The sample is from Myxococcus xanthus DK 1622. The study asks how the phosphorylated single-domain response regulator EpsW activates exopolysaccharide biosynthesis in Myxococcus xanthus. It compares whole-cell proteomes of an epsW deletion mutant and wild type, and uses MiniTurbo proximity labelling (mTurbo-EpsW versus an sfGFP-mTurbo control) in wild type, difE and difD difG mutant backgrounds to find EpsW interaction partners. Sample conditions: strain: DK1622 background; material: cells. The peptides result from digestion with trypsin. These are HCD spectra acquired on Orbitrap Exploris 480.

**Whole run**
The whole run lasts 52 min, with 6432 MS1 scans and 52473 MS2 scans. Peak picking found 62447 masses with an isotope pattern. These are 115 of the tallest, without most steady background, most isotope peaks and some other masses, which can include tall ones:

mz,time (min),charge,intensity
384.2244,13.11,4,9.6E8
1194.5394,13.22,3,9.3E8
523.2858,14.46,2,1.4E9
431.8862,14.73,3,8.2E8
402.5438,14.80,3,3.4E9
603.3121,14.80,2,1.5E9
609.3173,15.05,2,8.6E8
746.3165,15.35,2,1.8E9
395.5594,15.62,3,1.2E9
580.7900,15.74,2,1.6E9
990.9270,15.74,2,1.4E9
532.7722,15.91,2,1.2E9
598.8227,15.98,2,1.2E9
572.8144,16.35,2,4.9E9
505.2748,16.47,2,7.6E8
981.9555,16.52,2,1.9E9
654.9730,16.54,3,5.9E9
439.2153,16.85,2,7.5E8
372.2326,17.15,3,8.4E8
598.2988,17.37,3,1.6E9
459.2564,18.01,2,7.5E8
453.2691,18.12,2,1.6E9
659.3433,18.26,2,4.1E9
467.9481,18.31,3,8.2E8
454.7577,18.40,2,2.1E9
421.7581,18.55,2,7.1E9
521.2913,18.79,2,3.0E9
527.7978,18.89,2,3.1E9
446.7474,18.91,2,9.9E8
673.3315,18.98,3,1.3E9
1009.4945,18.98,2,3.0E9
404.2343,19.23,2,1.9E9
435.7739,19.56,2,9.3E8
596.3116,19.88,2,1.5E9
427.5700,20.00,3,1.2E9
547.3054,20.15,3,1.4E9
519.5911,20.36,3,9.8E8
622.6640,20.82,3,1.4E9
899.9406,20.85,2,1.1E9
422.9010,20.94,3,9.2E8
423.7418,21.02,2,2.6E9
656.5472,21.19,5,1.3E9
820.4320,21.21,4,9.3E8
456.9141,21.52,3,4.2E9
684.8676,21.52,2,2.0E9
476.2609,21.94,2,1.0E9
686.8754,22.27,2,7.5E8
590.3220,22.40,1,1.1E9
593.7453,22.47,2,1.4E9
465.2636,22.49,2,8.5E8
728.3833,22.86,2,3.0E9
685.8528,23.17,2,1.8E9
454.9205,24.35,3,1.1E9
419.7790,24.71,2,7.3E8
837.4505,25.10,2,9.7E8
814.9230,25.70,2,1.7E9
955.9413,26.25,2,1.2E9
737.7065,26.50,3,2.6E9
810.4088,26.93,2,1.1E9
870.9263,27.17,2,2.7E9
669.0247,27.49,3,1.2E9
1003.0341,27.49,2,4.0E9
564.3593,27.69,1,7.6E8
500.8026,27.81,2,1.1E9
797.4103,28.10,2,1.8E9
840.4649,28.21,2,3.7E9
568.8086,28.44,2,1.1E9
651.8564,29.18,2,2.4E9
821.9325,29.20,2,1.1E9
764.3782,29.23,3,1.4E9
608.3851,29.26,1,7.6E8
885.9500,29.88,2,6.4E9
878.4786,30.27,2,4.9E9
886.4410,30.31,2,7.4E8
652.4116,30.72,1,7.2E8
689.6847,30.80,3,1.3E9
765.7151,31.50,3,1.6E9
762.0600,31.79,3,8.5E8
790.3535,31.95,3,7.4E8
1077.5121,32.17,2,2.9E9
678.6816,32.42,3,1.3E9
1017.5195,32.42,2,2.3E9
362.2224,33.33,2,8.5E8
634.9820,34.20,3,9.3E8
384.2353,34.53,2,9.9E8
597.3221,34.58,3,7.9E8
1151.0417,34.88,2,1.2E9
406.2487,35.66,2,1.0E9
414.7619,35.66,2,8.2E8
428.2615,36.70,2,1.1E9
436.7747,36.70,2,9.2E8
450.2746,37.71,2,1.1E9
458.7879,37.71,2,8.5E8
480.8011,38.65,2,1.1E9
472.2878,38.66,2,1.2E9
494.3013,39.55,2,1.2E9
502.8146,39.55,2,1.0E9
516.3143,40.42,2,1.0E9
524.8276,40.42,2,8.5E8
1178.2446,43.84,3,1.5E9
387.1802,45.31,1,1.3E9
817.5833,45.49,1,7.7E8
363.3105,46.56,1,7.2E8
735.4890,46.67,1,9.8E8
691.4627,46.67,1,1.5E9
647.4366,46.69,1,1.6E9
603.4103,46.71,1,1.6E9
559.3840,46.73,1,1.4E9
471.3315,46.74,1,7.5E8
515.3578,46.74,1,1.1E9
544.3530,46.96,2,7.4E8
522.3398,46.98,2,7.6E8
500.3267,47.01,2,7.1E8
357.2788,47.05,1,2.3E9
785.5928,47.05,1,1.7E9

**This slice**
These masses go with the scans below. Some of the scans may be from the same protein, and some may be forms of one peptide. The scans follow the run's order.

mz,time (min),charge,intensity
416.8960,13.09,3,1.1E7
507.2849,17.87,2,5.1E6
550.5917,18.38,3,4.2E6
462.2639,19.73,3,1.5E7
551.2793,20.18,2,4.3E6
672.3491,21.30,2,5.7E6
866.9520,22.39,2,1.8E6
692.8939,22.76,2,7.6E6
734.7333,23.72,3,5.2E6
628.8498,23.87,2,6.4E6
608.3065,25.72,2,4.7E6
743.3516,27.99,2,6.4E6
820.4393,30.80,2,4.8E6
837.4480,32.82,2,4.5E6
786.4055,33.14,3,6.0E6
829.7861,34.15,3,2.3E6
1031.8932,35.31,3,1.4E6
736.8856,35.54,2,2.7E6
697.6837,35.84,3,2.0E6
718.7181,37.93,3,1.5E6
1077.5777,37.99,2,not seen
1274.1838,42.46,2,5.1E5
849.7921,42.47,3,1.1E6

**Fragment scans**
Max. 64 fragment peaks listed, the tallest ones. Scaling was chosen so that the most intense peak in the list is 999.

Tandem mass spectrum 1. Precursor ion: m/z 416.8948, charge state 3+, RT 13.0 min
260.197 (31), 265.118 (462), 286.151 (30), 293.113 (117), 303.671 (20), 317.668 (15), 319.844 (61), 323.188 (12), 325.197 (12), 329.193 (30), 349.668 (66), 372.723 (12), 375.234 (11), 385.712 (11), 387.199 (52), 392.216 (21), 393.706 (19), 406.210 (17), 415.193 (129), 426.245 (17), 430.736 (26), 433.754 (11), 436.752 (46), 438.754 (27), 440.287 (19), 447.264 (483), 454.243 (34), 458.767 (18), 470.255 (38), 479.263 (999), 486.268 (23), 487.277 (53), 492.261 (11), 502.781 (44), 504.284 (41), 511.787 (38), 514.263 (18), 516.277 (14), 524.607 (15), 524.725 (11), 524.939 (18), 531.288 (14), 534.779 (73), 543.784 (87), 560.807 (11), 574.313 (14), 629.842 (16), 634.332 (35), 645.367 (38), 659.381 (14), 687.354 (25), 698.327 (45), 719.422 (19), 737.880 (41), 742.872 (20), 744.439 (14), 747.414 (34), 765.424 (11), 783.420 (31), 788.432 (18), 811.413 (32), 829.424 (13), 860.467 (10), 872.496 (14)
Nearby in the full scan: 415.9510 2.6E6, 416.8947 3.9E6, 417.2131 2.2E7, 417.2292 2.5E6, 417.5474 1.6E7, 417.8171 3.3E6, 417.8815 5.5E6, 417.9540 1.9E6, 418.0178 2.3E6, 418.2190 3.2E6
Interpretation: GAFTGAVTSKPGR (prob. 90%)
Source protein: Sigma-54 dependent DNA-binding response regulator (MXAN_3555, Q1D6H5)
Peaks accounted for: y10^2+ at 487.277 | y9^2+ at 436.752 | y6 at 645.367 | y3 at 329.193 | b8-H2O at 687.354 | y9 at 872.496 | y7 at 744.439 | y7^2+ at 372.723 | y6^2+ at 323.188 | y11^2+ at 560.807

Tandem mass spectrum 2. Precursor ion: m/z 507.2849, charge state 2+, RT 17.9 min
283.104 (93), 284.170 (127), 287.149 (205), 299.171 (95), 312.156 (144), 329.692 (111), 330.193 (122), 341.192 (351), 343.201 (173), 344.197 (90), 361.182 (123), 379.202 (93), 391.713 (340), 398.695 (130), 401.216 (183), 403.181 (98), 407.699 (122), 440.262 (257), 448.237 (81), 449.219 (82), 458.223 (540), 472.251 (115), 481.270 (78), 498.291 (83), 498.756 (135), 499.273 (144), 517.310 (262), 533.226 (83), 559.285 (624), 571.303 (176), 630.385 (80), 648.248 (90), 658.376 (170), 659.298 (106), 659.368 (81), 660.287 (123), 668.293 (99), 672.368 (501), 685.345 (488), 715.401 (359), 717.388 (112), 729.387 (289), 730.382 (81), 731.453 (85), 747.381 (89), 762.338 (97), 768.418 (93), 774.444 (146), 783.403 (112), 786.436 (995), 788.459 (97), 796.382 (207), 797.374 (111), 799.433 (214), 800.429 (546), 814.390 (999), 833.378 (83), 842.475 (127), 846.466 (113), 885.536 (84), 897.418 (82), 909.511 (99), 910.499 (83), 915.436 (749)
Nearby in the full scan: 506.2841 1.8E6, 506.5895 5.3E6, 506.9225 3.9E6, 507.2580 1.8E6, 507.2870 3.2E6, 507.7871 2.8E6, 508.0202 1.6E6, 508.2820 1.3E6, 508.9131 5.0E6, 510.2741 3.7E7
Interpretation: NIAGPLAETK (prob. 90%)
Source protein: Type IV pilus assembly protein PilC (pilC, Q1D0A0)
Peaks accounted for: y8 at 786.436 | y7 at 715.401 | y6 at 658.376 | y6^2+ at 329.692 | b3 at 299.171 | y8-H2O at 768.418 | y4 at 448.237

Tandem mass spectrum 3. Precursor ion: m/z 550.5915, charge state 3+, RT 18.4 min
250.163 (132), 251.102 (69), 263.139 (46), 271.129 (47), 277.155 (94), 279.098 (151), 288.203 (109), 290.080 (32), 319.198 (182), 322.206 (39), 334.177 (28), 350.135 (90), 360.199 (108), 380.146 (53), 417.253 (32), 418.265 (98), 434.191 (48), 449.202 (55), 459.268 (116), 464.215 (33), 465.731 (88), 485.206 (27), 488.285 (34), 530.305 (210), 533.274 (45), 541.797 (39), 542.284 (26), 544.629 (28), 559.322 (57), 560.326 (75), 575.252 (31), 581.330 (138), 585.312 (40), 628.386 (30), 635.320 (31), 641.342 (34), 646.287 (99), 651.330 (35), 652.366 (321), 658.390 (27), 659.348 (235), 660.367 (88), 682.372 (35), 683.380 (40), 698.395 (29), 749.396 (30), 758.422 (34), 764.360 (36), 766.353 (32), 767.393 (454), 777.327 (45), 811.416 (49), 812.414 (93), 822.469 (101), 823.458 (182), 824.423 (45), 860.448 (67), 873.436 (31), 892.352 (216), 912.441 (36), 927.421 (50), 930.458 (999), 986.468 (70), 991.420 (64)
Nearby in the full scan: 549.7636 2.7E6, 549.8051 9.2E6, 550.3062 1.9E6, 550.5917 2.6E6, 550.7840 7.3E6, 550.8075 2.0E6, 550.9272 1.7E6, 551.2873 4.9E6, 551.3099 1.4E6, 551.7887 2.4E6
Interpretation: KGEMEAMDVEAVNAR (prob. 99%)
Source protein: Type IV pilus assembly protein PilC (pilC, Q1D0A0)
Peaks accounted for: y6 at 659.348 | b8 at 892.352 | y5 at 530.305 | y4 at 459.268 | y3 at 360.199 | b6 at 646.287 | y9-H2O at 986.468 | b9 at 991.420 | b7 at 777.327 | y6-H2O at 641.342 | y7 at 758.422 | y8 at 873.436 | b5 at 575.252
Probable second peptide in the scan: AVYDAYVTAK (2+), giving y3 at 319.198 | b3 at 334.177 | y4 at 418.265 | b4 at 449.202 | y5 at 581.330 | y6 at 652.366 | y7 at 767.393 | y8 at 930.458

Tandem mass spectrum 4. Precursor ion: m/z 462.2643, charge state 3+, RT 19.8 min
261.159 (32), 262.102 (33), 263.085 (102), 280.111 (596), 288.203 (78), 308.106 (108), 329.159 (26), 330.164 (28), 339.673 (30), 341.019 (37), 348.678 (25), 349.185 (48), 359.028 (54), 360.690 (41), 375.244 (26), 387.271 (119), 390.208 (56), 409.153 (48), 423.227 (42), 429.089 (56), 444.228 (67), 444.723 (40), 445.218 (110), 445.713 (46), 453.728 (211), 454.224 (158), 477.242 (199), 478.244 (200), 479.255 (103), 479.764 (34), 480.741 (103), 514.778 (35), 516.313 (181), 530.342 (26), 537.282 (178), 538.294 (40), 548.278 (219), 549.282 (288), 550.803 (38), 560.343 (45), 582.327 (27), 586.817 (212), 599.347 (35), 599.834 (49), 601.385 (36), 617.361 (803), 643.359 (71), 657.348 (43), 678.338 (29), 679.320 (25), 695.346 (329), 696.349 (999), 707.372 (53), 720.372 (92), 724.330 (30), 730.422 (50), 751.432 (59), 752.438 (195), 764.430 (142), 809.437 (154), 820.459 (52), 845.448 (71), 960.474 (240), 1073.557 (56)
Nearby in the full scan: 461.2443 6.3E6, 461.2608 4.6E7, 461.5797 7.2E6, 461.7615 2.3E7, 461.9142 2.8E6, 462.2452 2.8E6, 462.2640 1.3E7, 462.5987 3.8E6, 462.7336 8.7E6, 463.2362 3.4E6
Interpretation: VLVIDDEANLRK (prob. 90%)
Source protein: Sigma-54 dependent DNA-binding response regulator (MXAN_3555, Q1D6H5)
Peaks accounted for: y8 at 960.474 | y10^2+ at 586.817 | y9^2+ at 537.282 | y8^2+ at 480.741 | y11^2+ at 643.359 | y7 at 845.448 | y9 at 1073.557 | y6 at 730.422 | y7^2+ at 423.227 | y4 at 530.342
Probable second peptide in the scan: ILFASGSAR (2+), giving y4 at 390.208 | y5 at 477.242 | y6 at 548.278 | y7 at 695.346

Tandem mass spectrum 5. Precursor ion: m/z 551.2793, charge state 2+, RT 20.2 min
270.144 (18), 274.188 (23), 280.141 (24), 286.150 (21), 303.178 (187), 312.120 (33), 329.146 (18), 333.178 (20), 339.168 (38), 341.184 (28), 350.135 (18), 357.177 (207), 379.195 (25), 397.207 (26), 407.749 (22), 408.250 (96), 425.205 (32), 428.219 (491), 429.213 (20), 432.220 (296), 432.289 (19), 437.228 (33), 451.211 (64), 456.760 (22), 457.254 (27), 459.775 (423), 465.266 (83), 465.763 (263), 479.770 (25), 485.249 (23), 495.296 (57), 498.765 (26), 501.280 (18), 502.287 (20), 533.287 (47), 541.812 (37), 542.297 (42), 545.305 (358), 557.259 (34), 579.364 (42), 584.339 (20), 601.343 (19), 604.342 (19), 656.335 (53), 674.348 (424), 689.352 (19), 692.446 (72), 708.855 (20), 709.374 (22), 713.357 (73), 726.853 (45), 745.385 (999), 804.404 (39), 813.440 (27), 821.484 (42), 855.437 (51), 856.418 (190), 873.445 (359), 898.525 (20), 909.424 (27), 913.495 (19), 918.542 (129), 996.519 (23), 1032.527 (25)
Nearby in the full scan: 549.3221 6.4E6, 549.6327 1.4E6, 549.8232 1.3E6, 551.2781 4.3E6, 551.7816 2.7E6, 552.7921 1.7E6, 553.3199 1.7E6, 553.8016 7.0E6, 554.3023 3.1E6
Interpretation: DLQAEIEAGR (prob. 99%)
Source protein: Sigma-54 dependent DNA-binding response regulator (MXAN_3555, Q1D6H5)
Peaks accounted for: y7 at 745.385 | b4 at 428.219 | y6 at 674.348 | y8 at 873.445 | y5 at 545.305 | y4 at 432.220 | b3 at 357.177 | y8-NH3 at 856.418 | y3 at 303.178 | y6-H2O at 656.335 | y8-H2O at 855.437 | b3-H2O at 339.168 | b5 at 557.259 | y8^2+ at 437.228 | y3-NH3 at 286.150 | int. QAE at 329.146

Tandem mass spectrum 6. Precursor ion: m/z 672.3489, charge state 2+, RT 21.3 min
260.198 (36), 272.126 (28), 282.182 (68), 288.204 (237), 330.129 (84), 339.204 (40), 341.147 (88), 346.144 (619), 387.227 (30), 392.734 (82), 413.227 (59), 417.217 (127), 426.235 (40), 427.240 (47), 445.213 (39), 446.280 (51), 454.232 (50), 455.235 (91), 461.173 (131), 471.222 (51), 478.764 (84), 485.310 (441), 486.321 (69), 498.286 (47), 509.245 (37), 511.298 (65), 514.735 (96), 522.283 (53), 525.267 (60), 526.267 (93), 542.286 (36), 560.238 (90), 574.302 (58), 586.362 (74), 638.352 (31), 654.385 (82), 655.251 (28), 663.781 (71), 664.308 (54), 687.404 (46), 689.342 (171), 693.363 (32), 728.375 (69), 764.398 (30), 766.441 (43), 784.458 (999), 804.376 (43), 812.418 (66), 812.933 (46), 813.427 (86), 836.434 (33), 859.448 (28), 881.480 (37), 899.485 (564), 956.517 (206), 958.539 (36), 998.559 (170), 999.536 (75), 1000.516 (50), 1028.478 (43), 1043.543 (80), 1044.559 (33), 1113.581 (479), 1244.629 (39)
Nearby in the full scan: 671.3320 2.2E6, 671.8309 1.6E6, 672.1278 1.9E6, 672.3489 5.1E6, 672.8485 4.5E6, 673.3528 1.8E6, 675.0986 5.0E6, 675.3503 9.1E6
Interpretation: VMDVDPTTPGALK (prob. 99%)
Source protein: ABC transporter, ATP-binding protein (MXAN_3208, Q1D7G4)
Peaks accounted for: y8 at 784.458 | b3 at 346.144 | y9 at 899.485 | y11 at 1113.581 | y5 at 485.310 | y10 at 998.559 | int. MDVD at 461.173 | a4 at 417.217 | b5 at 560.238 | int. DVD at 330.129 | y8^2+ at 392.734 | y6 at 586.362 | int. PTTPGA at 525.267 | int. PTTPG at 454.232 | y7 at 687.404 | y8-H2O at 766.441 | int. PGAL at 339.204 | b4 at 445.213 | y12 at 1244.629 | y9-H2O at 881.480 | y2 at 260.198

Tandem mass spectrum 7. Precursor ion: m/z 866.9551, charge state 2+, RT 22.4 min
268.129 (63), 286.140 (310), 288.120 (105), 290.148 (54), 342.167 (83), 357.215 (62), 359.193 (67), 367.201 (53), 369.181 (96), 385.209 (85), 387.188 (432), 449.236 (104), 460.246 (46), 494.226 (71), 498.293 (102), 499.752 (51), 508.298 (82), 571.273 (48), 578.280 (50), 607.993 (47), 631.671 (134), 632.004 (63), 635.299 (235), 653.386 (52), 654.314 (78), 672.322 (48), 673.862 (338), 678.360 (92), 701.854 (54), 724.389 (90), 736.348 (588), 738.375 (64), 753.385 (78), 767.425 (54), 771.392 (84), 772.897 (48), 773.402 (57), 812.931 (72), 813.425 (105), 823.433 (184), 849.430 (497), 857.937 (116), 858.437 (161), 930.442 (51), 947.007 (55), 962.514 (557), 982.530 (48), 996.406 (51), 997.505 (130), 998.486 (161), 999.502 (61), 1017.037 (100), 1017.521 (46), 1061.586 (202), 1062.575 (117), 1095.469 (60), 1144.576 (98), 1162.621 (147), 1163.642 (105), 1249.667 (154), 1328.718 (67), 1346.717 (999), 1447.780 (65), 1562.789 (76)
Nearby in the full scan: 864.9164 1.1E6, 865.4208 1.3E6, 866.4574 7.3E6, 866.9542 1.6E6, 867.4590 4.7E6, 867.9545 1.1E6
Interpretation: VADTPSTVLITGESGTGK (prob. 99%)
Source protein: Sigma-54 dependent DNA-binding response regulator (MXAN_3555, Q1D6H5)
Peaks accounted for: y14 at 1346.717 | y8 at 736.348 | y10 at 962.514 | y9 at 849.430 | b4 at 387.188 | y14^2+ at 673.862 | b3 at 286.140 | y7 at 635.299 | y11 at 1061.586 | parent-NH3^2+ at 858.437 | y13 at 1249.667 | int. ADT at 288.120 | y5 at 449.236 | int. PSTVL at 498.293 | b4-H2O at 369.181 | y15^2+ at 724.389 | int. PSTV at 385.209 | b8 at 771.392 | b7-H2O at 654.314 | b8-H2O at 753.385 | y16 at 1562.789 | a4 at 359.193 | y14-H2O at 1328.718 | b3-H2O at 268.129 | y16-H2O^2+ M+1 at 773.402 | y6 at 578.280 | b6 at 571.273 | b7 at 672.322 | y16-H2O^2+ at 772.897

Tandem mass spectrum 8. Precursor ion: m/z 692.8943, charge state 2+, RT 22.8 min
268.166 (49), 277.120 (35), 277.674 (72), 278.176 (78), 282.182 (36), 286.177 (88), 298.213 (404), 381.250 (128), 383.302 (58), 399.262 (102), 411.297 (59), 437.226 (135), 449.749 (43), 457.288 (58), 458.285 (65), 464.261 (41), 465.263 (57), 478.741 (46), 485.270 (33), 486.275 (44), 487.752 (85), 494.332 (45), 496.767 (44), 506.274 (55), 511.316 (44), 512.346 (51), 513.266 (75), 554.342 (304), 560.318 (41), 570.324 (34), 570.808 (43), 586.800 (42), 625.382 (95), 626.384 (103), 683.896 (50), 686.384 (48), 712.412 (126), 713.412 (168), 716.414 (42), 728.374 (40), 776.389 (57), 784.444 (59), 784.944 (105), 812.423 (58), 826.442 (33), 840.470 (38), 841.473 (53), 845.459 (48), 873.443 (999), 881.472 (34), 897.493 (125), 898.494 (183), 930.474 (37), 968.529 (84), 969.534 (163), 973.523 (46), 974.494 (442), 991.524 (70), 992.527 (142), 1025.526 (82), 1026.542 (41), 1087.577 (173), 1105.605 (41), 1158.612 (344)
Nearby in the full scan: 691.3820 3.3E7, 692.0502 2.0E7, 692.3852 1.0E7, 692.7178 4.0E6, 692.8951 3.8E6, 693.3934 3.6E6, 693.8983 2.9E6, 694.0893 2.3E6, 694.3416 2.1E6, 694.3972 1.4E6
Interpretation: IIALTPSETAVNR (prob. 99%)
Source protein: Pyruvate kinase (pyk, Q1D6L5)
Peaks accounted for: y8 at 873.443 | y9 at 974.494 | b3 at 298.213 | y11 at 1158.612 | y10 at 1087.577 | y8^2+ at 437.226 | int. IALT at 399.262 | int. ALT at 286.177 | y9^2+ at 487.752 | b4 at 411.297 | a4 at 383.302 | y7 at 776.389 | b5 at 512.346 | parent-H2O^2+ at 683.896 | int. ALT-H2O at 268.166 | y9-H2O^2+ at 478.741 | b5-H2O at 494.332 | y11-H2O^2+ at 570.808 | y5 at 560.318
Probable second peptide in the scan: EFTKPIAGFIAGQSAPPGKR (3+), giving b2 at 277.120 | y4 at 457.288 | y5 at 554.342 | y6 at 625.382 | y7 at 712.412 | y8 at 840.470 | y9 at 897.493 | y10 at 968.529 | b9 at 991.524

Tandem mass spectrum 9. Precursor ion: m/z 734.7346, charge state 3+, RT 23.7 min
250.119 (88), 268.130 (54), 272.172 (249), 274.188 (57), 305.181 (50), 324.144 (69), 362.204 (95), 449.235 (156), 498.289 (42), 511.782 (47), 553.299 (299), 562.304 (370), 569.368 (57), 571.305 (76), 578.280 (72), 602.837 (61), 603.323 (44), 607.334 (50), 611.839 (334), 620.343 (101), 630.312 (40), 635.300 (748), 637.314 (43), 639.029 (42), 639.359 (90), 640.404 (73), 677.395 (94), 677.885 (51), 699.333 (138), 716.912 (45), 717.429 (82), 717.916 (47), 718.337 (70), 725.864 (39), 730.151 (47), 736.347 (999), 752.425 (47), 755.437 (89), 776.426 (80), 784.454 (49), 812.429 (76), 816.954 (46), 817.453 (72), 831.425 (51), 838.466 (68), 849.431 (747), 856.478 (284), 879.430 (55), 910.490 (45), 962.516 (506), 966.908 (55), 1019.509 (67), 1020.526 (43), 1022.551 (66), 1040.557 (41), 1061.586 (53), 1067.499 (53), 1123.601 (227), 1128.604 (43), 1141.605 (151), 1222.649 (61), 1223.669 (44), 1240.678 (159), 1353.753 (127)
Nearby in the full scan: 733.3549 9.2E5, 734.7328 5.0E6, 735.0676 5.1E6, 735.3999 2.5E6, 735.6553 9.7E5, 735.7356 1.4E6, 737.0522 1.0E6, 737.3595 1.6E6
Relative to scan 7, the neutral mass is about 469.29 Da heavier. Shared peaks include scan 7's y5, y6, y7, y8, y9, y10 and y11. Moved by the same mass: scan 7's b3 to 755.437 (b7 here), b4 to 856.478 (b8 here), b6 to 1040.557 (b10 here), b7 to 1141.605 (b11 here), b8 to 1240.678 (b12 here).
Interpretation: IIDKVADTPSTVLITGESGTGK (prob. 99%)
Source protein: Sigma-54 dependent DNA-binding response regulator (MXAN_3555, Q1D6H5)
Peaks accounted for: y8 at 736.347 | y7 at 635.300 | y9 at 849.431 | y10 at 962.516 | b11-H2O^2+ at 562.304 | b12-H2O^2+ at 611.839 | b8 at 856.478 | b11-H2O at 1123.601 | b12 at 1240.678 | y5 at 449.235 | b11 at 1141.605 | b13 at 1353.753 | y4 at 362.204 | b7 at 755.437 | b11^2+ at 571.305 | b6 at 640.404 | y6 at 578.280 | y8-H2O at 718.337 | b8-H2O at 838.466 | b10-H2O at 1022.551 | b5 at 569.368 | y11 at 1061.586 | y9-H2O at 831.425 | y3 at 305.181 | b15^2+ at 784.454 | b10-H2O^2+ at 511.782 | int. PSTVL at 498.289 | b10 at 1040.557

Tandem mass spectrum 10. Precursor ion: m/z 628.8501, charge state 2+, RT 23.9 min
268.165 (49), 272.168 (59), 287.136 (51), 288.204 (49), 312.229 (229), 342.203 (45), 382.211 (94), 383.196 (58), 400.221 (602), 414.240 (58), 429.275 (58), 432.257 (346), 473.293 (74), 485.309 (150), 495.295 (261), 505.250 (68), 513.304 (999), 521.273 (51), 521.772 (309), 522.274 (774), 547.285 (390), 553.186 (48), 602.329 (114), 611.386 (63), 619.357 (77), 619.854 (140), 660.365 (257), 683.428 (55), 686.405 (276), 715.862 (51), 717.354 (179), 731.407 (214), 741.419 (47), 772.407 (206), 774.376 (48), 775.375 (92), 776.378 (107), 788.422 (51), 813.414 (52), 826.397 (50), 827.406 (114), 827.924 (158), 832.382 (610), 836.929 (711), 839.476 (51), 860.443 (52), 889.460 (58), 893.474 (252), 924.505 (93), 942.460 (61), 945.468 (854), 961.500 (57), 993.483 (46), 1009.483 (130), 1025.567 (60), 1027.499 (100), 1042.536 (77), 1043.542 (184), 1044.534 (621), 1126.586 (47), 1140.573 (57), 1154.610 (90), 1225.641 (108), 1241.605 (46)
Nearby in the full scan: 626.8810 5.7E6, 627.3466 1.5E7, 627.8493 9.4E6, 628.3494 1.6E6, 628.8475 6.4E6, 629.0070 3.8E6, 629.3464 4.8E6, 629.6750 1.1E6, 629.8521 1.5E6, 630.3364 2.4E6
Against scan 4, the neutral mass is about 128.09 Da lighter. Moved by the same mass: that scan's y6 to 602.329 (y5 here), y7 to 717.354 (y6 here), y8 to 832.382 (y7 here), y9 to 945.468 (y8 here).
Interpretation: VLVIDDEANLR (prob. 90%)
Source protein: Sigma-54 dependent DNA-binding response regulator (MXAN_3555, Q1D6H5)
Peaks accounted for: y8 at 945.468 | y9 at 1044.534 | y7 at 832.382 | b3 at 312.229 | y6 at 717.354 | y5 at 602.329 | y9-NH3 at 1027.499 | y2 at 288.204
Probable second peptide in the scan: VLELRPTDTEALDGTVR (3+), giving b3 at 342.203 | y4 at 432.257 | y5 at 547.285 | b5 at 611.386 | y6 at 660.365 | y7 at 731.407 | y9 at 961.500 | b9 at 1025.567 | b10 at 1154.610 | b11 at 1225.641

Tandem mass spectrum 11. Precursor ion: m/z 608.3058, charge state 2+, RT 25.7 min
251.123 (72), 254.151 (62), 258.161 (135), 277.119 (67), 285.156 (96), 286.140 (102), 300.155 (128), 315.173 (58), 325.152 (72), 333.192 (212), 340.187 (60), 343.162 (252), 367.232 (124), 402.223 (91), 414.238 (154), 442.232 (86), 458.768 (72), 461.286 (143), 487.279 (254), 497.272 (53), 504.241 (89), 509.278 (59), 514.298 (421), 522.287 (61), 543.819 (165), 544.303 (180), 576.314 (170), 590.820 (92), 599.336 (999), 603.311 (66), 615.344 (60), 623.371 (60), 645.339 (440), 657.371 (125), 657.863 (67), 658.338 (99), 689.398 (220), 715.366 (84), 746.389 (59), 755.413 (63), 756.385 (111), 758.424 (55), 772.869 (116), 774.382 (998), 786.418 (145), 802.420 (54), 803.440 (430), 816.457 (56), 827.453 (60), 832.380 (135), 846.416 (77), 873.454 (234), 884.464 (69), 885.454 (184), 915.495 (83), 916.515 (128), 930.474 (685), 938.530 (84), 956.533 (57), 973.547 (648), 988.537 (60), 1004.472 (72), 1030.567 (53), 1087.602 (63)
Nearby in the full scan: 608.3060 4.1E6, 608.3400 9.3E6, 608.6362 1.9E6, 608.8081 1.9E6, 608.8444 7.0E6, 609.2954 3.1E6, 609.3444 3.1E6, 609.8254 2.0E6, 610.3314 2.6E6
Interpretation: GDLGVEMPLER (prob. 99%)
Source protein: Pyruvate kinase (pyk, Q1D6L5)
Peaks accounted for: y6 at 774.382 | y8 at 930.474 | y5 at 645.339 | y4 at 514.298 | b4 at 343.162 | y7 at 873.454 | a5 at 414.238 | b3 at 286.140 | b5 at 442.232 | b4-H2O at 325.152 | y9^2+ at 522.287 | int. PLE at 340.187 | y4-NH3 at 497.272
Probable second peptide in the scan: ELGLNLDKWK (2+), giving b3 at 300.155 | y2 at 333.192 | y3 at 461.286 | y4 at 576.314 | y5 at 689.398 | y6 at 803.440 | y8 at 973.547

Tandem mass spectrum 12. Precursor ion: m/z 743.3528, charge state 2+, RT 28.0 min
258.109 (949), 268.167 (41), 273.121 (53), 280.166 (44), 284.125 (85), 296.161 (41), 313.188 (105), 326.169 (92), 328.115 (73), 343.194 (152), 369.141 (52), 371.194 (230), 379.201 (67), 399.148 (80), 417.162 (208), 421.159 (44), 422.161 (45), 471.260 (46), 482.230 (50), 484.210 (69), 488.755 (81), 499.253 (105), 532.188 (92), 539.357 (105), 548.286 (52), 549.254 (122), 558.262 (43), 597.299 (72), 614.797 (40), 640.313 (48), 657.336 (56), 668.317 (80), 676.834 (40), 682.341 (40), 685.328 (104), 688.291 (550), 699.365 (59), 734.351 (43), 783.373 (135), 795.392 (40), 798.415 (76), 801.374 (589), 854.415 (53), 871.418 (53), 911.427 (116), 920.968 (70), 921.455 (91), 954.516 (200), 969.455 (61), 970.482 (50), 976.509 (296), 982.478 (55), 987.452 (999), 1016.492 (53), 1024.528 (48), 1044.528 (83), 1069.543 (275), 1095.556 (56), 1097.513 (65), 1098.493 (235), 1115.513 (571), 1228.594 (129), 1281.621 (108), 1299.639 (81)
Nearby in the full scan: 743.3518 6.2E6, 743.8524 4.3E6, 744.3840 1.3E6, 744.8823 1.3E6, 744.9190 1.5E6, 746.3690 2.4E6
Interpretation: GEALQWLRDPDAD (prob. 99%)
Source protein: STAS/SEC14 domain-containing protein (MXAN_6351, Q1CYP8)
Peaks accounted for: y8 at 987.452 | b3 at 258.109 | y7 at 801.374 | y9 at 1115.513 | y6 at 688.291 | b9 at 1069.543 | y9-NH3 at 1098.493 | b4 at 371.194 | y4 at 417.162 | b8 at 954.516 | y10 at 1228.594 | y9-H2O^2+ at 549.254 | b11 at 1281.621 | int. ALQ at 313.188 | b5 at 499.253 | b6 at 685.328 | y5 at 532.188 | int. PDA at 284.125 | y11 at 1299.639 | y4-H2O at 399.148 | b12-NH3^2+ at 668.317 | b7 at 798.415 | int. DPD at 328.115 | a6 at 657.336 | b5-NH3 at 482.230 | parent-H2O^2+ at 734.351 | y9^2+ at 558.262 | y10^2+ at 614.797 | b12^2+ at 676.834

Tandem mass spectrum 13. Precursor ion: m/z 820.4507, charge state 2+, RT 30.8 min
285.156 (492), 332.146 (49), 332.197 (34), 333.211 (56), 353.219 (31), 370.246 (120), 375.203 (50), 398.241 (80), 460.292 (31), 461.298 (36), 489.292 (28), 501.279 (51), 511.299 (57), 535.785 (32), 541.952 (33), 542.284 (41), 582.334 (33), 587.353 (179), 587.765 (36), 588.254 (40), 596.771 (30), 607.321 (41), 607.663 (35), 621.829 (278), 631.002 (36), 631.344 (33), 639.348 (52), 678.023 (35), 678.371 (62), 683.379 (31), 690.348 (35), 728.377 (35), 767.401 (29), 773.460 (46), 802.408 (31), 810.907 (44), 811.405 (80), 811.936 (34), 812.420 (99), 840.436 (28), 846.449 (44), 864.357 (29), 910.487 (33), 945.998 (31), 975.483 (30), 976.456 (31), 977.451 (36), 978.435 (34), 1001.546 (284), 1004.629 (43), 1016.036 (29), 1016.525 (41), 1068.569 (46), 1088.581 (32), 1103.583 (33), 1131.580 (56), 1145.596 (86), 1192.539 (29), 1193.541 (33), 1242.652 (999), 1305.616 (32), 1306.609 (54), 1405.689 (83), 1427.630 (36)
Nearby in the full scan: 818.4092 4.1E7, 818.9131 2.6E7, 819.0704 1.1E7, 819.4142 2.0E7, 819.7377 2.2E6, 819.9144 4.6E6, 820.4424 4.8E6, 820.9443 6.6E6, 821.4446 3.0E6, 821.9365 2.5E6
Interpretation: GLNLPGSPMSVPTITR (prob. 90%)
Source protein: Pyruvate kinase (pyk, Q1D6L5)
Peaks accounted for: y12 at 1242.652 | b3 at 285.156 | y9 at 1001.546 | y12^2+ at 621.829 | y5 at 587.353 | a4 at 370.246 | y11 at 1145.596 | b4 at 398.241 | y13^2+ at 678.371 | b7 at 639.348 | y9^2+ at 501.279 | y7 at 773.460 | parent-NH3^2+ at 811.936 | y10-H2O^2+ at 535.785 | y10 at 1088.581

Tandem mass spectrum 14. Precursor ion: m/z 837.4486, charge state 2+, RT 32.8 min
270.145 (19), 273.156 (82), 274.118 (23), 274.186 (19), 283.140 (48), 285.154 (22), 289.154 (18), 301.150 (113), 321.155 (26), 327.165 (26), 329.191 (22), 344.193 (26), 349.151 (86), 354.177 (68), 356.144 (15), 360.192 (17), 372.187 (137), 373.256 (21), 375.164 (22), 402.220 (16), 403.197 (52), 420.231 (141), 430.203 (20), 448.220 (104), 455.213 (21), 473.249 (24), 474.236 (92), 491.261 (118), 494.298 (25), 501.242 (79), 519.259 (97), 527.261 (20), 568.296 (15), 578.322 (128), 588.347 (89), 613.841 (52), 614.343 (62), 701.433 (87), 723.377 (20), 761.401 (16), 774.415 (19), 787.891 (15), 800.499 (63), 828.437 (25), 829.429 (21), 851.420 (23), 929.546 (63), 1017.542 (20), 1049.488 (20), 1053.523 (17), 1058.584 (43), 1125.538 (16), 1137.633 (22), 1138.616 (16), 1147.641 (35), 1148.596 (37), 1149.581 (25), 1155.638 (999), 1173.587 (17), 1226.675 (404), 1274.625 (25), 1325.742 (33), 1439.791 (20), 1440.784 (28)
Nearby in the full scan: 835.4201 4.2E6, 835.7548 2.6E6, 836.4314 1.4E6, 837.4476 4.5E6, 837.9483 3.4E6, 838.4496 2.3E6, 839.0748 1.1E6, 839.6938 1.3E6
Interpretation: FSGGVAPEEVISQVVR (prob. 99%)
Source protein: ABC transporter, ATP-binding protein (MXAN_3208, Q1D7G4)
Peaks accounted for: y10 at 1155.638 | y11 at 1226.675 | y10^2+ at 578.322 | a6 at 491.261 | int. SGGV at 301.150 | b5 at 448.220 | b6 at 519.259 | y5 at 588.347 | y6 at 701.433 | b4 at 349.151 | b6-H2O at 501.242 | y7 at 800.499 | y8 at 929.546 | y11^2+ M+1 at 614.343 | y11^2+ at 613.841 | y9 at 1058.584 | y12 at 1325.742 | y14 M+1 at 1440.784 | a4 at 321.155 | parent-H2O^2+ at 828.437 | b3-H2O at 274.118 | int. GGVA at 285.154 | y10-H2O at 1137.633 | y3 at 373.256 | int. PEEV at 455.213 | y14 at 1439.791 | y2 at 274.186 | b12 at 1173.587 | y10-NH3 at 1138.616 | int. PEEVI at 568.296 | int. PEE at 356.144

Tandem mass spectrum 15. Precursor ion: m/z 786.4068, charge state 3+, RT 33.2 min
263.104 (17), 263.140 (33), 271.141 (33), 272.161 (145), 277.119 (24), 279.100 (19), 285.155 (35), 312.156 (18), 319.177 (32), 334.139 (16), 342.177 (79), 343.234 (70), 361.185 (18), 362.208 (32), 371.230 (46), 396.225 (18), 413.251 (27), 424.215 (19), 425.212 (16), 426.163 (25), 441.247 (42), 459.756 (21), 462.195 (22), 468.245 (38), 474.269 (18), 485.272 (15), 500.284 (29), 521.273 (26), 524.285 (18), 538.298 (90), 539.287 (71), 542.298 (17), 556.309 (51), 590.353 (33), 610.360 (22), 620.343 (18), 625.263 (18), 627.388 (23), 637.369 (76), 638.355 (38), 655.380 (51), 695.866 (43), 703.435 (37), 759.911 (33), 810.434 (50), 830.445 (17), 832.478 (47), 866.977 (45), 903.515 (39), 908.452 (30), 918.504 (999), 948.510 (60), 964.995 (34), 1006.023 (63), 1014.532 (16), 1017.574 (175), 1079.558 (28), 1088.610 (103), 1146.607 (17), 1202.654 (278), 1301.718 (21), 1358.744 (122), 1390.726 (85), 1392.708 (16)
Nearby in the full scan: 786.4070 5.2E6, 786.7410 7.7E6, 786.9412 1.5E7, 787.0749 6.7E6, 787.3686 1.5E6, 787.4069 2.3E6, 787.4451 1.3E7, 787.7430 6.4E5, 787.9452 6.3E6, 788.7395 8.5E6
Interpretation: AGAFDYITKPFDQAELSSVVAK (prob. 99%)
Source protein: Sigma-54 dependent DNA-binding response regulator (MXAN_3555, Q1D6H5)
Peaks accounted for: y13 at 1390.726 | y18^2+ at 1006.023 | y17^2+ at 948.510 | y15^2+ at 810.434 | y8 at 832.478 | y16^2+ at 866.977 | y13^2+ at 695.866 | y9 at 903.515 | y7 at 703.435 | y14^2+ at 759.911 | y6 at 590.353 | y19^2+ at 1079.558 | b5 at 462.195 | b6 at 625.263 | y11 at 1146.607
Probable second peptide in the scan: TIGVNAVPTFVLGER (2+), giving b3 at 272.161 | y3 at 361.185 | b4 at 371.230 | y4 at 474.269 | b5 at 485.272 | b6 at 556.309 | b7 at 655.380 | y8 at 918.504 | y9 at 1017.574 | y10 at 1088.610 | y11 at 1202.654 | y12 at 1301.718 | y13 at 1358.744

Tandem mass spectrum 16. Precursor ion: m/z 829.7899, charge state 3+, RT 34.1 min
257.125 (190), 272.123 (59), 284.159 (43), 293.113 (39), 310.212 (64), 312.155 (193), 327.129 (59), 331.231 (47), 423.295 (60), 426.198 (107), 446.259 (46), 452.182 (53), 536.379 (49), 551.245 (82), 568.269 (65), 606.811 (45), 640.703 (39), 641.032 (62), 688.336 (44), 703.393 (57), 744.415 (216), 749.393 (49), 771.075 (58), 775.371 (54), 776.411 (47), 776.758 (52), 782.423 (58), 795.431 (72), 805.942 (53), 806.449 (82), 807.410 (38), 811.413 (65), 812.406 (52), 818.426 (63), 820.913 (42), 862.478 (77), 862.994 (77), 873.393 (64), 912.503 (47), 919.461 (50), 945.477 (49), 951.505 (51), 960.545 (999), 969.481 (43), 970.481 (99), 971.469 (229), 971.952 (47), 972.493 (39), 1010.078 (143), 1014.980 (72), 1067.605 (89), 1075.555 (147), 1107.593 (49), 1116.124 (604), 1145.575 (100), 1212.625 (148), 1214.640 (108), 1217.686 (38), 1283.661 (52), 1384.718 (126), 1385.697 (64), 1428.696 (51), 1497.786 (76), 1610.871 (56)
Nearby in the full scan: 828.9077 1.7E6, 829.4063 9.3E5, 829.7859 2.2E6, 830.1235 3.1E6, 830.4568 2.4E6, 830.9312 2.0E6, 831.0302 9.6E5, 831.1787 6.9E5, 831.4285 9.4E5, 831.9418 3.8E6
Interpretation: AANPDVPVIIITAHGTVDSAVDAIK (prob. 99%)
Source protein: Sigma-54 dependent DNA-binding response regulator (MXAN_3555, Q1D6H5)
Peaks accounted for: y19^2+ at 960.545 | y22^2+ at 1116.124 | y22^3+ at 744.415 | int. PDV at 312.155 | b3 at 257.125 | y12 at 1212.625 | y11 at 1075.555 | y20^2+ at 1010.078 | y14 at 1384.718 | int. NPDV at 426.198 | y21^2+ at 1067.605 | b6-NH3 at 551.245 | y16^2+ M+1 at 806.449 | y17^2+ at 862.478 | y15 at 1497.786 | b6 at 568.269 | int. PVI at 310.212 | y8 at 818.426 | int. PVII at 423.295 | int. NPD at 327.129 | y23^3+ at 782.423 | y7 at 703.393 | y16 at 1610.871 | y16^2+ at 805.942 | b5-NH3 at 452.182 | y13 at 1283.661 | y15^2+ at 749.393 | int. PVIII at 536.379 | y22-NH3^2+ at 1107.593 | y3 at 331.231 | y4 at 446.259 | y12^2+ at 606.811

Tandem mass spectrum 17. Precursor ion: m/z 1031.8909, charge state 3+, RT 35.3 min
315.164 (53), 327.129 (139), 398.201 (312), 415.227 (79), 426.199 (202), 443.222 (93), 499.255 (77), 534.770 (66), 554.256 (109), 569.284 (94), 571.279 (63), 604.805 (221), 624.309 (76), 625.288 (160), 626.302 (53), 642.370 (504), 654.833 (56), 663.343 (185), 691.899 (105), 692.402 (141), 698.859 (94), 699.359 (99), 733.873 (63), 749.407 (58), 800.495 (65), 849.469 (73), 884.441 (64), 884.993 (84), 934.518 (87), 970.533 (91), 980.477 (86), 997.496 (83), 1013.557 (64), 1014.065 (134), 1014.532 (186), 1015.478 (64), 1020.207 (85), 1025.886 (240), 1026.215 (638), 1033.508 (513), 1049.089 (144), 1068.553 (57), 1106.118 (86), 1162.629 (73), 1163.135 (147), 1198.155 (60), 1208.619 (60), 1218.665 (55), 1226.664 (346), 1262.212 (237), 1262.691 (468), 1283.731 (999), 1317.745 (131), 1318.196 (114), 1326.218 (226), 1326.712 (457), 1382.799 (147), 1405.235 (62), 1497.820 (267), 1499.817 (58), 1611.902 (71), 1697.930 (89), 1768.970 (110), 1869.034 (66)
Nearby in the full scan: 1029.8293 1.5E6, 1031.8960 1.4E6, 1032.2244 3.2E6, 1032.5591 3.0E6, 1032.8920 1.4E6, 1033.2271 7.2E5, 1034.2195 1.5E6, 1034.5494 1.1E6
Interpretation: QGTGVQAGANLASAVASIDVPTGEVGLKDIVR (prob. 90%)
Source protein: Sigma-54 dependent DNA-binding response regulator (MXAN_3555, Q1D6H5)
Peaks accounted for: y12 at 1283.731 | parent-NH3^3+ at 1026.215 | y12^2+ at 642.370 | y27^2+ M+1 at 1326.712 | y25^2+ at 1226.664 | y14 at 1497.820 | parent-H2O^3+ at 1025.886 | y27^2+ at 1326.218 | b5-NH3 at 426.199 | b7-NH3 at 625.288 | y13 at 1382.799 | y23^2+ M+1 at 1163.135 | y21^2+ at 1049.089 | y13^2+ M+1 at 692.402 | b4-NH3 at 327.129 | y20^2+ M+1 at 1014.065 | y17 at 1768.970 | b6-NH3 at 554.256 | y13^2+ at 691.899 | b5 at 443.222 | y16 at 1697.930 | y18^2+ at 934.518 | b11-NH3 at 980.477 | y17^2+ at 884.993 | b11 at 997.496 | a5 at 415.227 | b7-H2O at 624.309 | y16^2+ at 849.469 | y23^2+ at 1162.629 | y7 at 800.495 | y20^2+ at 1013.557 | b6 at 571.279 | y24^2+ at 1198.155 | y14^2+ at 749.407 | b12 at 1068.553 | int. GTGV at 315.164

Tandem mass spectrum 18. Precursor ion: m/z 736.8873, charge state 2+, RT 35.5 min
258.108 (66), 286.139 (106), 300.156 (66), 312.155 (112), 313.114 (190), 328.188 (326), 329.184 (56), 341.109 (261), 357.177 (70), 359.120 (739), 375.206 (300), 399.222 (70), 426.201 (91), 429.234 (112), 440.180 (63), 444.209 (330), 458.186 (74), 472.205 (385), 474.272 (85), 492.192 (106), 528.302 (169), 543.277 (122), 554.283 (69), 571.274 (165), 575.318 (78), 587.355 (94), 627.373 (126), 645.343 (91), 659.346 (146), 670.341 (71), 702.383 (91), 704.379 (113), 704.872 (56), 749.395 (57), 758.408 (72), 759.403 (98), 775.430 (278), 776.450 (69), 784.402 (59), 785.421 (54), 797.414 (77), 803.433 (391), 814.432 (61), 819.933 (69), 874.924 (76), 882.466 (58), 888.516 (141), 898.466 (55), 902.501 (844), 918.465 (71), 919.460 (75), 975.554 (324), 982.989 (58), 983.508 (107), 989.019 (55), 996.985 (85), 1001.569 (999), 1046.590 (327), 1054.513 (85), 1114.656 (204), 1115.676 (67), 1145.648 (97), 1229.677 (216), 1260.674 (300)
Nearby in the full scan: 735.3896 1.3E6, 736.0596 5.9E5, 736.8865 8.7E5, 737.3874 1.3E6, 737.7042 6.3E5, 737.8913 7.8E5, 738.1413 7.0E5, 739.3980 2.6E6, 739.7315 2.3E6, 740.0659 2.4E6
Interpretation: N[Deamidated]GADIVVTDLVMPK (prob. 98%)
Source protein: Sigma-54 dependent DNA-binding response regulator (MXAN_3555, Q1D6H5)
Peaks accounted for: y9 at 1001.569 | y8 at 902.501 | b4 at 359.120 | y7 at 803.433 | b5 at 472.205 | a5 at 444.209 | int. DIV at 328.188 | y3 at 375.206 | b4-H2O at 341.109 | y11 at 1229.677 | y10 at 1114.656 | b6 at 571.274 | a6 at 543.277 | int. VTDL at 429.234 | y5 at 587.355 | y6 at 702.383 | y4 at 474.272 | b7 at 670.341 | int. ADIV at 399.222 | int. GADI at 357.177 | int. ADI at 300.156 | y7-H2O at 785.421

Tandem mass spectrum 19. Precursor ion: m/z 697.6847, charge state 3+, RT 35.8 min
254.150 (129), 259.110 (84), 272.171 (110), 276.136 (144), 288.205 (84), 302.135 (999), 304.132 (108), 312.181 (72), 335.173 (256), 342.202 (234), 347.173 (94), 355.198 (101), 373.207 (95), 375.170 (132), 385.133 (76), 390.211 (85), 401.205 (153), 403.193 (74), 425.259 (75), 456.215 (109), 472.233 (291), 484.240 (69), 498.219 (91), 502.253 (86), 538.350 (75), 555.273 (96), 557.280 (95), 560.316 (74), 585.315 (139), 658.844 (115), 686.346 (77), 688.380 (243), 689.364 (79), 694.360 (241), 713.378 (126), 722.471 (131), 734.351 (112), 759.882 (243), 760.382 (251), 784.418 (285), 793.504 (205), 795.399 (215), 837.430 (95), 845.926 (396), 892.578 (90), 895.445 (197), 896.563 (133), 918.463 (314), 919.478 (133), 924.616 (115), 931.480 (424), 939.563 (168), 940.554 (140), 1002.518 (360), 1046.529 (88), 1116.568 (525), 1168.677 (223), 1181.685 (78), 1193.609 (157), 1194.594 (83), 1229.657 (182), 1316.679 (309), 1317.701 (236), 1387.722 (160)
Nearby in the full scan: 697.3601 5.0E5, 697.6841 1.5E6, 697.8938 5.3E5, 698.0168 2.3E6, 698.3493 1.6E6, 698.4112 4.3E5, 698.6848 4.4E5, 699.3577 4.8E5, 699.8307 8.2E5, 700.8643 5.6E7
Interpretation: SDVVTAMASLNAFAQLHGMK (prob. 99%)
Source protein: STAS/SEC14 domain-containing protein (MXAN_6351, Q1CYP8)
Peaks accounted for: b3 at 302.135 | y10 at 1116.568 | y8 at 931.480 | y16^2+ at 845.926 | y9 at 1002.518 | y12 at 1316.679 | y4 at 472.233 | y7 at 784.418 | y3 at 335.173 | y14^2+ M+1 at 760.382 | y14^2+ at 759.882 | y13^2+ at 694.360 | y15^2+ at 795.399 | y17^2+ at 895.445 | y11 at 1229.657 | y13 at 1387.722 | b4 at 401.205 | y5 at 585.315 | int. TAMA at 375.170 | y6 at 713.378 | y12^2+ at 658.844 | int. TAM at 304.132 | b6-H2O at 555.273 | a4 at 373.207 | int. FAQ at 347.173 | b5 at 502.253 | b5-H2O at 484.240

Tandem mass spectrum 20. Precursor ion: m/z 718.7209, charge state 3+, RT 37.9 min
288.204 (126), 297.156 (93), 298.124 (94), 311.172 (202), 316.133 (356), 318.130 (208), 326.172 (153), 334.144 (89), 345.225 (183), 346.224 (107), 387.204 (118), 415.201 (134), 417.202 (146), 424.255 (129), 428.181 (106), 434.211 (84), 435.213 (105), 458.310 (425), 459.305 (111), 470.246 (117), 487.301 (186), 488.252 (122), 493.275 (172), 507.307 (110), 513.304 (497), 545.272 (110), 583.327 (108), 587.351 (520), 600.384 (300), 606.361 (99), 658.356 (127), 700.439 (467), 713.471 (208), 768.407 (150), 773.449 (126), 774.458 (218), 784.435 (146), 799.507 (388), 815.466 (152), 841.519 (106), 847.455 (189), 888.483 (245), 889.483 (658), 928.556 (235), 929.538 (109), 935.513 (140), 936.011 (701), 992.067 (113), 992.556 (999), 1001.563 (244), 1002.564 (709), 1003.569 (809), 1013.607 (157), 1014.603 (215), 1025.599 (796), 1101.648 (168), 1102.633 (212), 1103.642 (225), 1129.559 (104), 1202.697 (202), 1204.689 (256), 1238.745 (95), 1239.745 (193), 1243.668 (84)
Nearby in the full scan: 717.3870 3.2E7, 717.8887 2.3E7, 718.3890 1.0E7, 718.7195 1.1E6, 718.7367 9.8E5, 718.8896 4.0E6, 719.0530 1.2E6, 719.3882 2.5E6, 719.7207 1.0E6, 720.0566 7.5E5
Interpretation: IIC[Carbamidomethyl]TLGPASDTPEVIEGLIR (prob. 99%)
Source protein: Pyruvate kinase (pyk, Q1D6L5)
Peaks accounted for: y9 at 1025.599 | y5 at 587.351 | y9^2+ at 513.304 | y6 at 700.439 | y4 at 458.310 | y7 at 799.507 | y8 at 928.556 | int. PEV at 326.172 | y15-H2O^2+ at 768.407 | b6 at 658.356 | y2 at 288.204 | b4 at 488.252 | b3 at 387.204 | b4-H2O at 470.246 | b5-H2O at 583.327 | b11 at 1129.559

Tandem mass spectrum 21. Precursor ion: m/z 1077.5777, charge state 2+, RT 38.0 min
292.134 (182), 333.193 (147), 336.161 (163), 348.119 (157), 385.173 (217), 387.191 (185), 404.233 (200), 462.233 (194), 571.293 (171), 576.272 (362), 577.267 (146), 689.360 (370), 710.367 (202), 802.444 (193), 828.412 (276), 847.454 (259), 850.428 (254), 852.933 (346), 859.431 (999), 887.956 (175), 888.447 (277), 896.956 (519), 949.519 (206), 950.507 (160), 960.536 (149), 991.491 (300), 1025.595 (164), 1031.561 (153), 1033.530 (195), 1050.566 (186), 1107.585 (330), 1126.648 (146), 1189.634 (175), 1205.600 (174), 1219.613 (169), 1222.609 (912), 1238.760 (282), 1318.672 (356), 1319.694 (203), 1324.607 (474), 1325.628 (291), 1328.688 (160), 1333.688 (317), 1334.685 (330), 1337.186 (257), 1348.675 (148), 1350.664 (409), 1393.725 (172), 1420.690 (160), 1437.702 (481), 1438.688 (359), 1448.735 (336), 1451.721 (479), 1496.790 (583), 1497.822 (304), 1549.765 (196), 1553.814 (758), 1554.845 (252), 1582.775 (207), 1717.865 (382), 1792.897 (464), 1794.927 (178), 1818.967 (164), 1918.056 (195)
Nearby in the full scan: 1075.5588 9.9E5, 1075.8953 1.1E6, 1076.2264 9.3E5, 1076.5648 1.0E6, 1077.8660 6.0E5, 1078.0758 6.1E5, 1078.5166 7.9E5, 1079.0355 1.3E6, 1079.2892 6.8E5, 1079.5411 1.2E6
Interpretation: IIC[Carbamidomethyl]TLGPASDTPEVIEGLIR (prob. 90%)
Source protein: Pyruvate kinase (pyk, Q1D6L5)
Peaks accounted for: y15 at 1553.814 | y14 at 1496.790 | y9 at 1025.595 | y12 at 1328.688 | y10 at 1126.648
Probable second peptide in the scan: YDSAPATDGSGTALGWTVAWK (2+), giving y2 at 333.193 | y9 at 1031.561 | y11 at 1189.634 | y13 at 1333.688 | y15 at 1549.765

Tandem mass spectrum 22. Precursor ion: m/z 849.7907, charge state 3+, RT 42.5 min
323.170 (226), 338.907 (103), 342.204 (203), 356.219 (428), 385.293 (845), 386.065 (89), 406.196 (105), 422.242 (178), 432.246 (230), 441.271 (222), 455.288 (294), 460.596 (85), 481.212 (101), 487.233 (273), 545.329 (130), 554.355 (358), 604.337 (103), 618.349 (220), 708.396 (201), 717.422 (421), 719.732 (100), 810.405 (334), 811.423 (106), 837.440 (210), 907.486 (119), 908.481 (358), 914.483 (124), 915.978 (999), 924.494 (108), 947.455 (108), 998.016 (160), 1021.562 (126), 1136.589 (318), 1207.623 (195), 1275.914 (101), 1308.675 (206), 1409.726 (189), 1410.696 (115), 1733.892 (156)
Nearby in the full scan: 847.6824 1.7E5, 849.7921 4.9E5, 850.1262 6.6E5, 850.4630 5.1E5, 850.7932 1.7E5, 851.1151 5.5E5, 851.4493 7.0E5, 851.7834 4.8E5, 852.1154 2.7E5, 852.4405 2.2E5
Interpretation: ILEVVYPPQVTTADLAEYLADVK (prob. 99%)
Source protein: STAS/SEC14 domain-containing protein (MXAN_6351, Q1CYP8)
Peaks accounted for: y17^2+ at 915.978 | b3 at 356.219 | b6 at 717.422 | y8 at 908.481 | b5 at 554.355 | y15-NH3^2+ at 810.405 | y10 at 1136.589 | b4 at 455.288 | y4 at 432.246 | int. LEVV at 441.271 | y7 at 837.440 | y12 at 1308.675 | int. LEV at 342.204 | y6 at 708.396 | y11 at 1207.623 | y13 at 1409.726 | int. PPQV at 422.242 | y16 at 1733.892 | y5 at 545.329 | y9 at 1021.562

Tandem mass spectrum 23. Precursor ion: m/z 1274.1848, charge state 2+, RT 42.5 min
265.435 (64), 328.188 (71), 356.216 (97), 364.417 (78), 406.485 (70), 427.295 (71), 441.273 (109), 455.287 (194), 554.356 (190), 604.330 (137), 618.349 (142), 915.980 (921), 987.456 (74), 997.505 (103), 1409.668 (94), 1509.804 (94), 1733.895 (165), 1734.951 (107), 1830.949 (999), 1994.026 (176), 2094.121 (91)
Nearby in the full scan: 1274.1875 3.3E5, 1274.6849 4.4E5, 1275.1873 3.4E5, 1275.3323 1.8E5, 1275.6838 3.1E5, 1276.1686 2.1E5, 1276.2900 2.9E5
The same neutral mass as scan 22, at another charge and at about the same time. Recurring here: scan 22's b3, b4, b5, y16 and y17^2+.
Interpretation: ILEVVYPPQVTTADLAEYLADVK (prob. 60%)
Source protein: STAS/SEC14 domain-containing protein (MXAN_6351, Q1CYP8), if the peptide is right
Peaks accounted for: y17 at 1830.949 | y17^2+ at 915.980 | b4 at 455.287 | b5 at 554.356 | y18 at 1994.026 | y16 at 1733.895 | int. LEVV at 441.273 | y18^2+ at 997.505 | b3 at 356.216 | int. EVV at 328.188 | a4 at 427.295

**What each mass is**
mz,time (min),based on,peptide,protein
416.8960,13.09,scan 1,GAFTGAVTSKPGR,Sigma-54 dependent DNA-binding response regulator (Q1D6H5)
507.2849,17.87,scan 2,NIAGPLAETK,pilC
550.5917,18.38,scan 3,KGEMEAMDVEAVNAR,pilC
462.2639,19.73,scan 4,VLVIDDEANLRK,Sigma-54 dependent DNA-binding response regulator (Q1D6H5)
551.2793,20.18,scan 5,DLQAEIEAGR,Sigma-54 dependent DNA-binding response regulator (Q1D6H5)
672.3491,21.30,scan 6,VMDVDPTTPGALK,"ABC transporter, ATP-binding protein (Q1D7G4)"
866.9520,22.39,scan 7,VADTPSTVLITGESGTGK,Sigma-54 dependent DNA-binding response regulator (Q1D6H5)
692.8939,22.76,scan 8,IIALTPSETAVNR,pyk
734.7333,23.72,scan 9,IIDKVADTPSTVLITGESGTGK,Sigma-54 dependent DNA-binding response regulator (Q1D6H5)
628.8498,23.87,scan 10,VLVIDDEANLR,Sigma-54 dependent DNA-binding response regulator (Q1D6H5)
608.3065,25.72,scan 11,GDLGVEMPLER,pyk
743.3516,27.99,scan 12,GEALQWLRDPDAD,STAS/SEC14 domain-containing protein (Q1CYP8)
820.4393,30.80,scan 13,GLNLPGSPMSVPTITR,pyk
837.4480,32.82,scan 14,FSGGVAPEEVISQVVR,"ABC transporter, ATP-binding protein (Q1D7G4)"
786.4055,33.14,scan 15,AGAFDYITKPFDQAELSSVVAK,Sigma-54 dependent DNA-binding response regulator (Q1D6H5)
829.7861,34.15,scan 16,AANPDVPVIIITAHGTVDSAVDAIK,Sigma-54 dependent DNA-binding response regulator (Q1D6H5)
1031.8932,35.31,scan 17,QGTGVQAGANLASAVASIDVPTGEVGLKDIVR,Sigma-54 dependent DNA-binding response regulator (Q1D6H5)
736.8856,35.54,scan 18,N[Deamidated]GADIVVTDLVMPK,Sigma-54 dependent DNA-binding response regulator (Q1D6H5)
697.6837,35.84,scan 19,SDVVTAMASLNAFAQLHGMK,STAS/SEC14 domain-containing protein (Q1CYP8)
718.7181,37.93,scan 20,IIC[Carbamidomethyl]TLGPASDTPEVIEGLIR,pyk
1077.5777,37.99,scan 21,IIC[Carbamidomethyl]TLGPASDTPEVIEGLIR,pyk
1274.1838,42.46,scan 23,ILEVVYPPQVTTADLAEYLADVK (uncertain),"STAS/SEC14 domain-containing protein (Q1CYP8), if the peptide is right"
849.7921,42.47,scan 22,ILEVVYPPQVTTADLAEYLADVK,STAS/SEC14 domain-containing protein (Q1CYP8)

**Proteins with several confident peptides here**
- Scans 1, 4, 5, 7, 9, 10, 15, 16, 17 and 18: 10 peptides of Sigma-54 dependent DNA-binding response regulator (MXAN_3555, Q1D6H5). These scans cover residues 4-15, 44-57, 69-115, 150-171, 212-224, 280-289 and 384-415 of its 474 residues.
- Scans 2 and 3: 2 peptides of Type IV pilus assembly protein PilC (pilC, Q1D0A0). These scans cover residues 32-46 and 332-341 of its 417 residues.
- Scans 6 and 14: 2 peptides of ABC transporter, ATP-binding protein (MXAN_3208, Q1D7G4). These scans cover residues 64-76 and 261-276 of its 302 residues.
- Scans 8, 11, 13, 20 and 21: 4 peptides of Pyruvate kinase (pyk, Q1D6L5). These scans cover residues 6-25, 155-170, 240-250 and 391-403 of its 466 residues.
- Scans 12, 19 and 22: 3 peptides of STAS/SEC14 domain-containing protein (MXAN_6351, Q1CYP8). These scans cover residues 13-35, 59-78 and 113-125 of its 125 residues. Scan 23 may belong here too.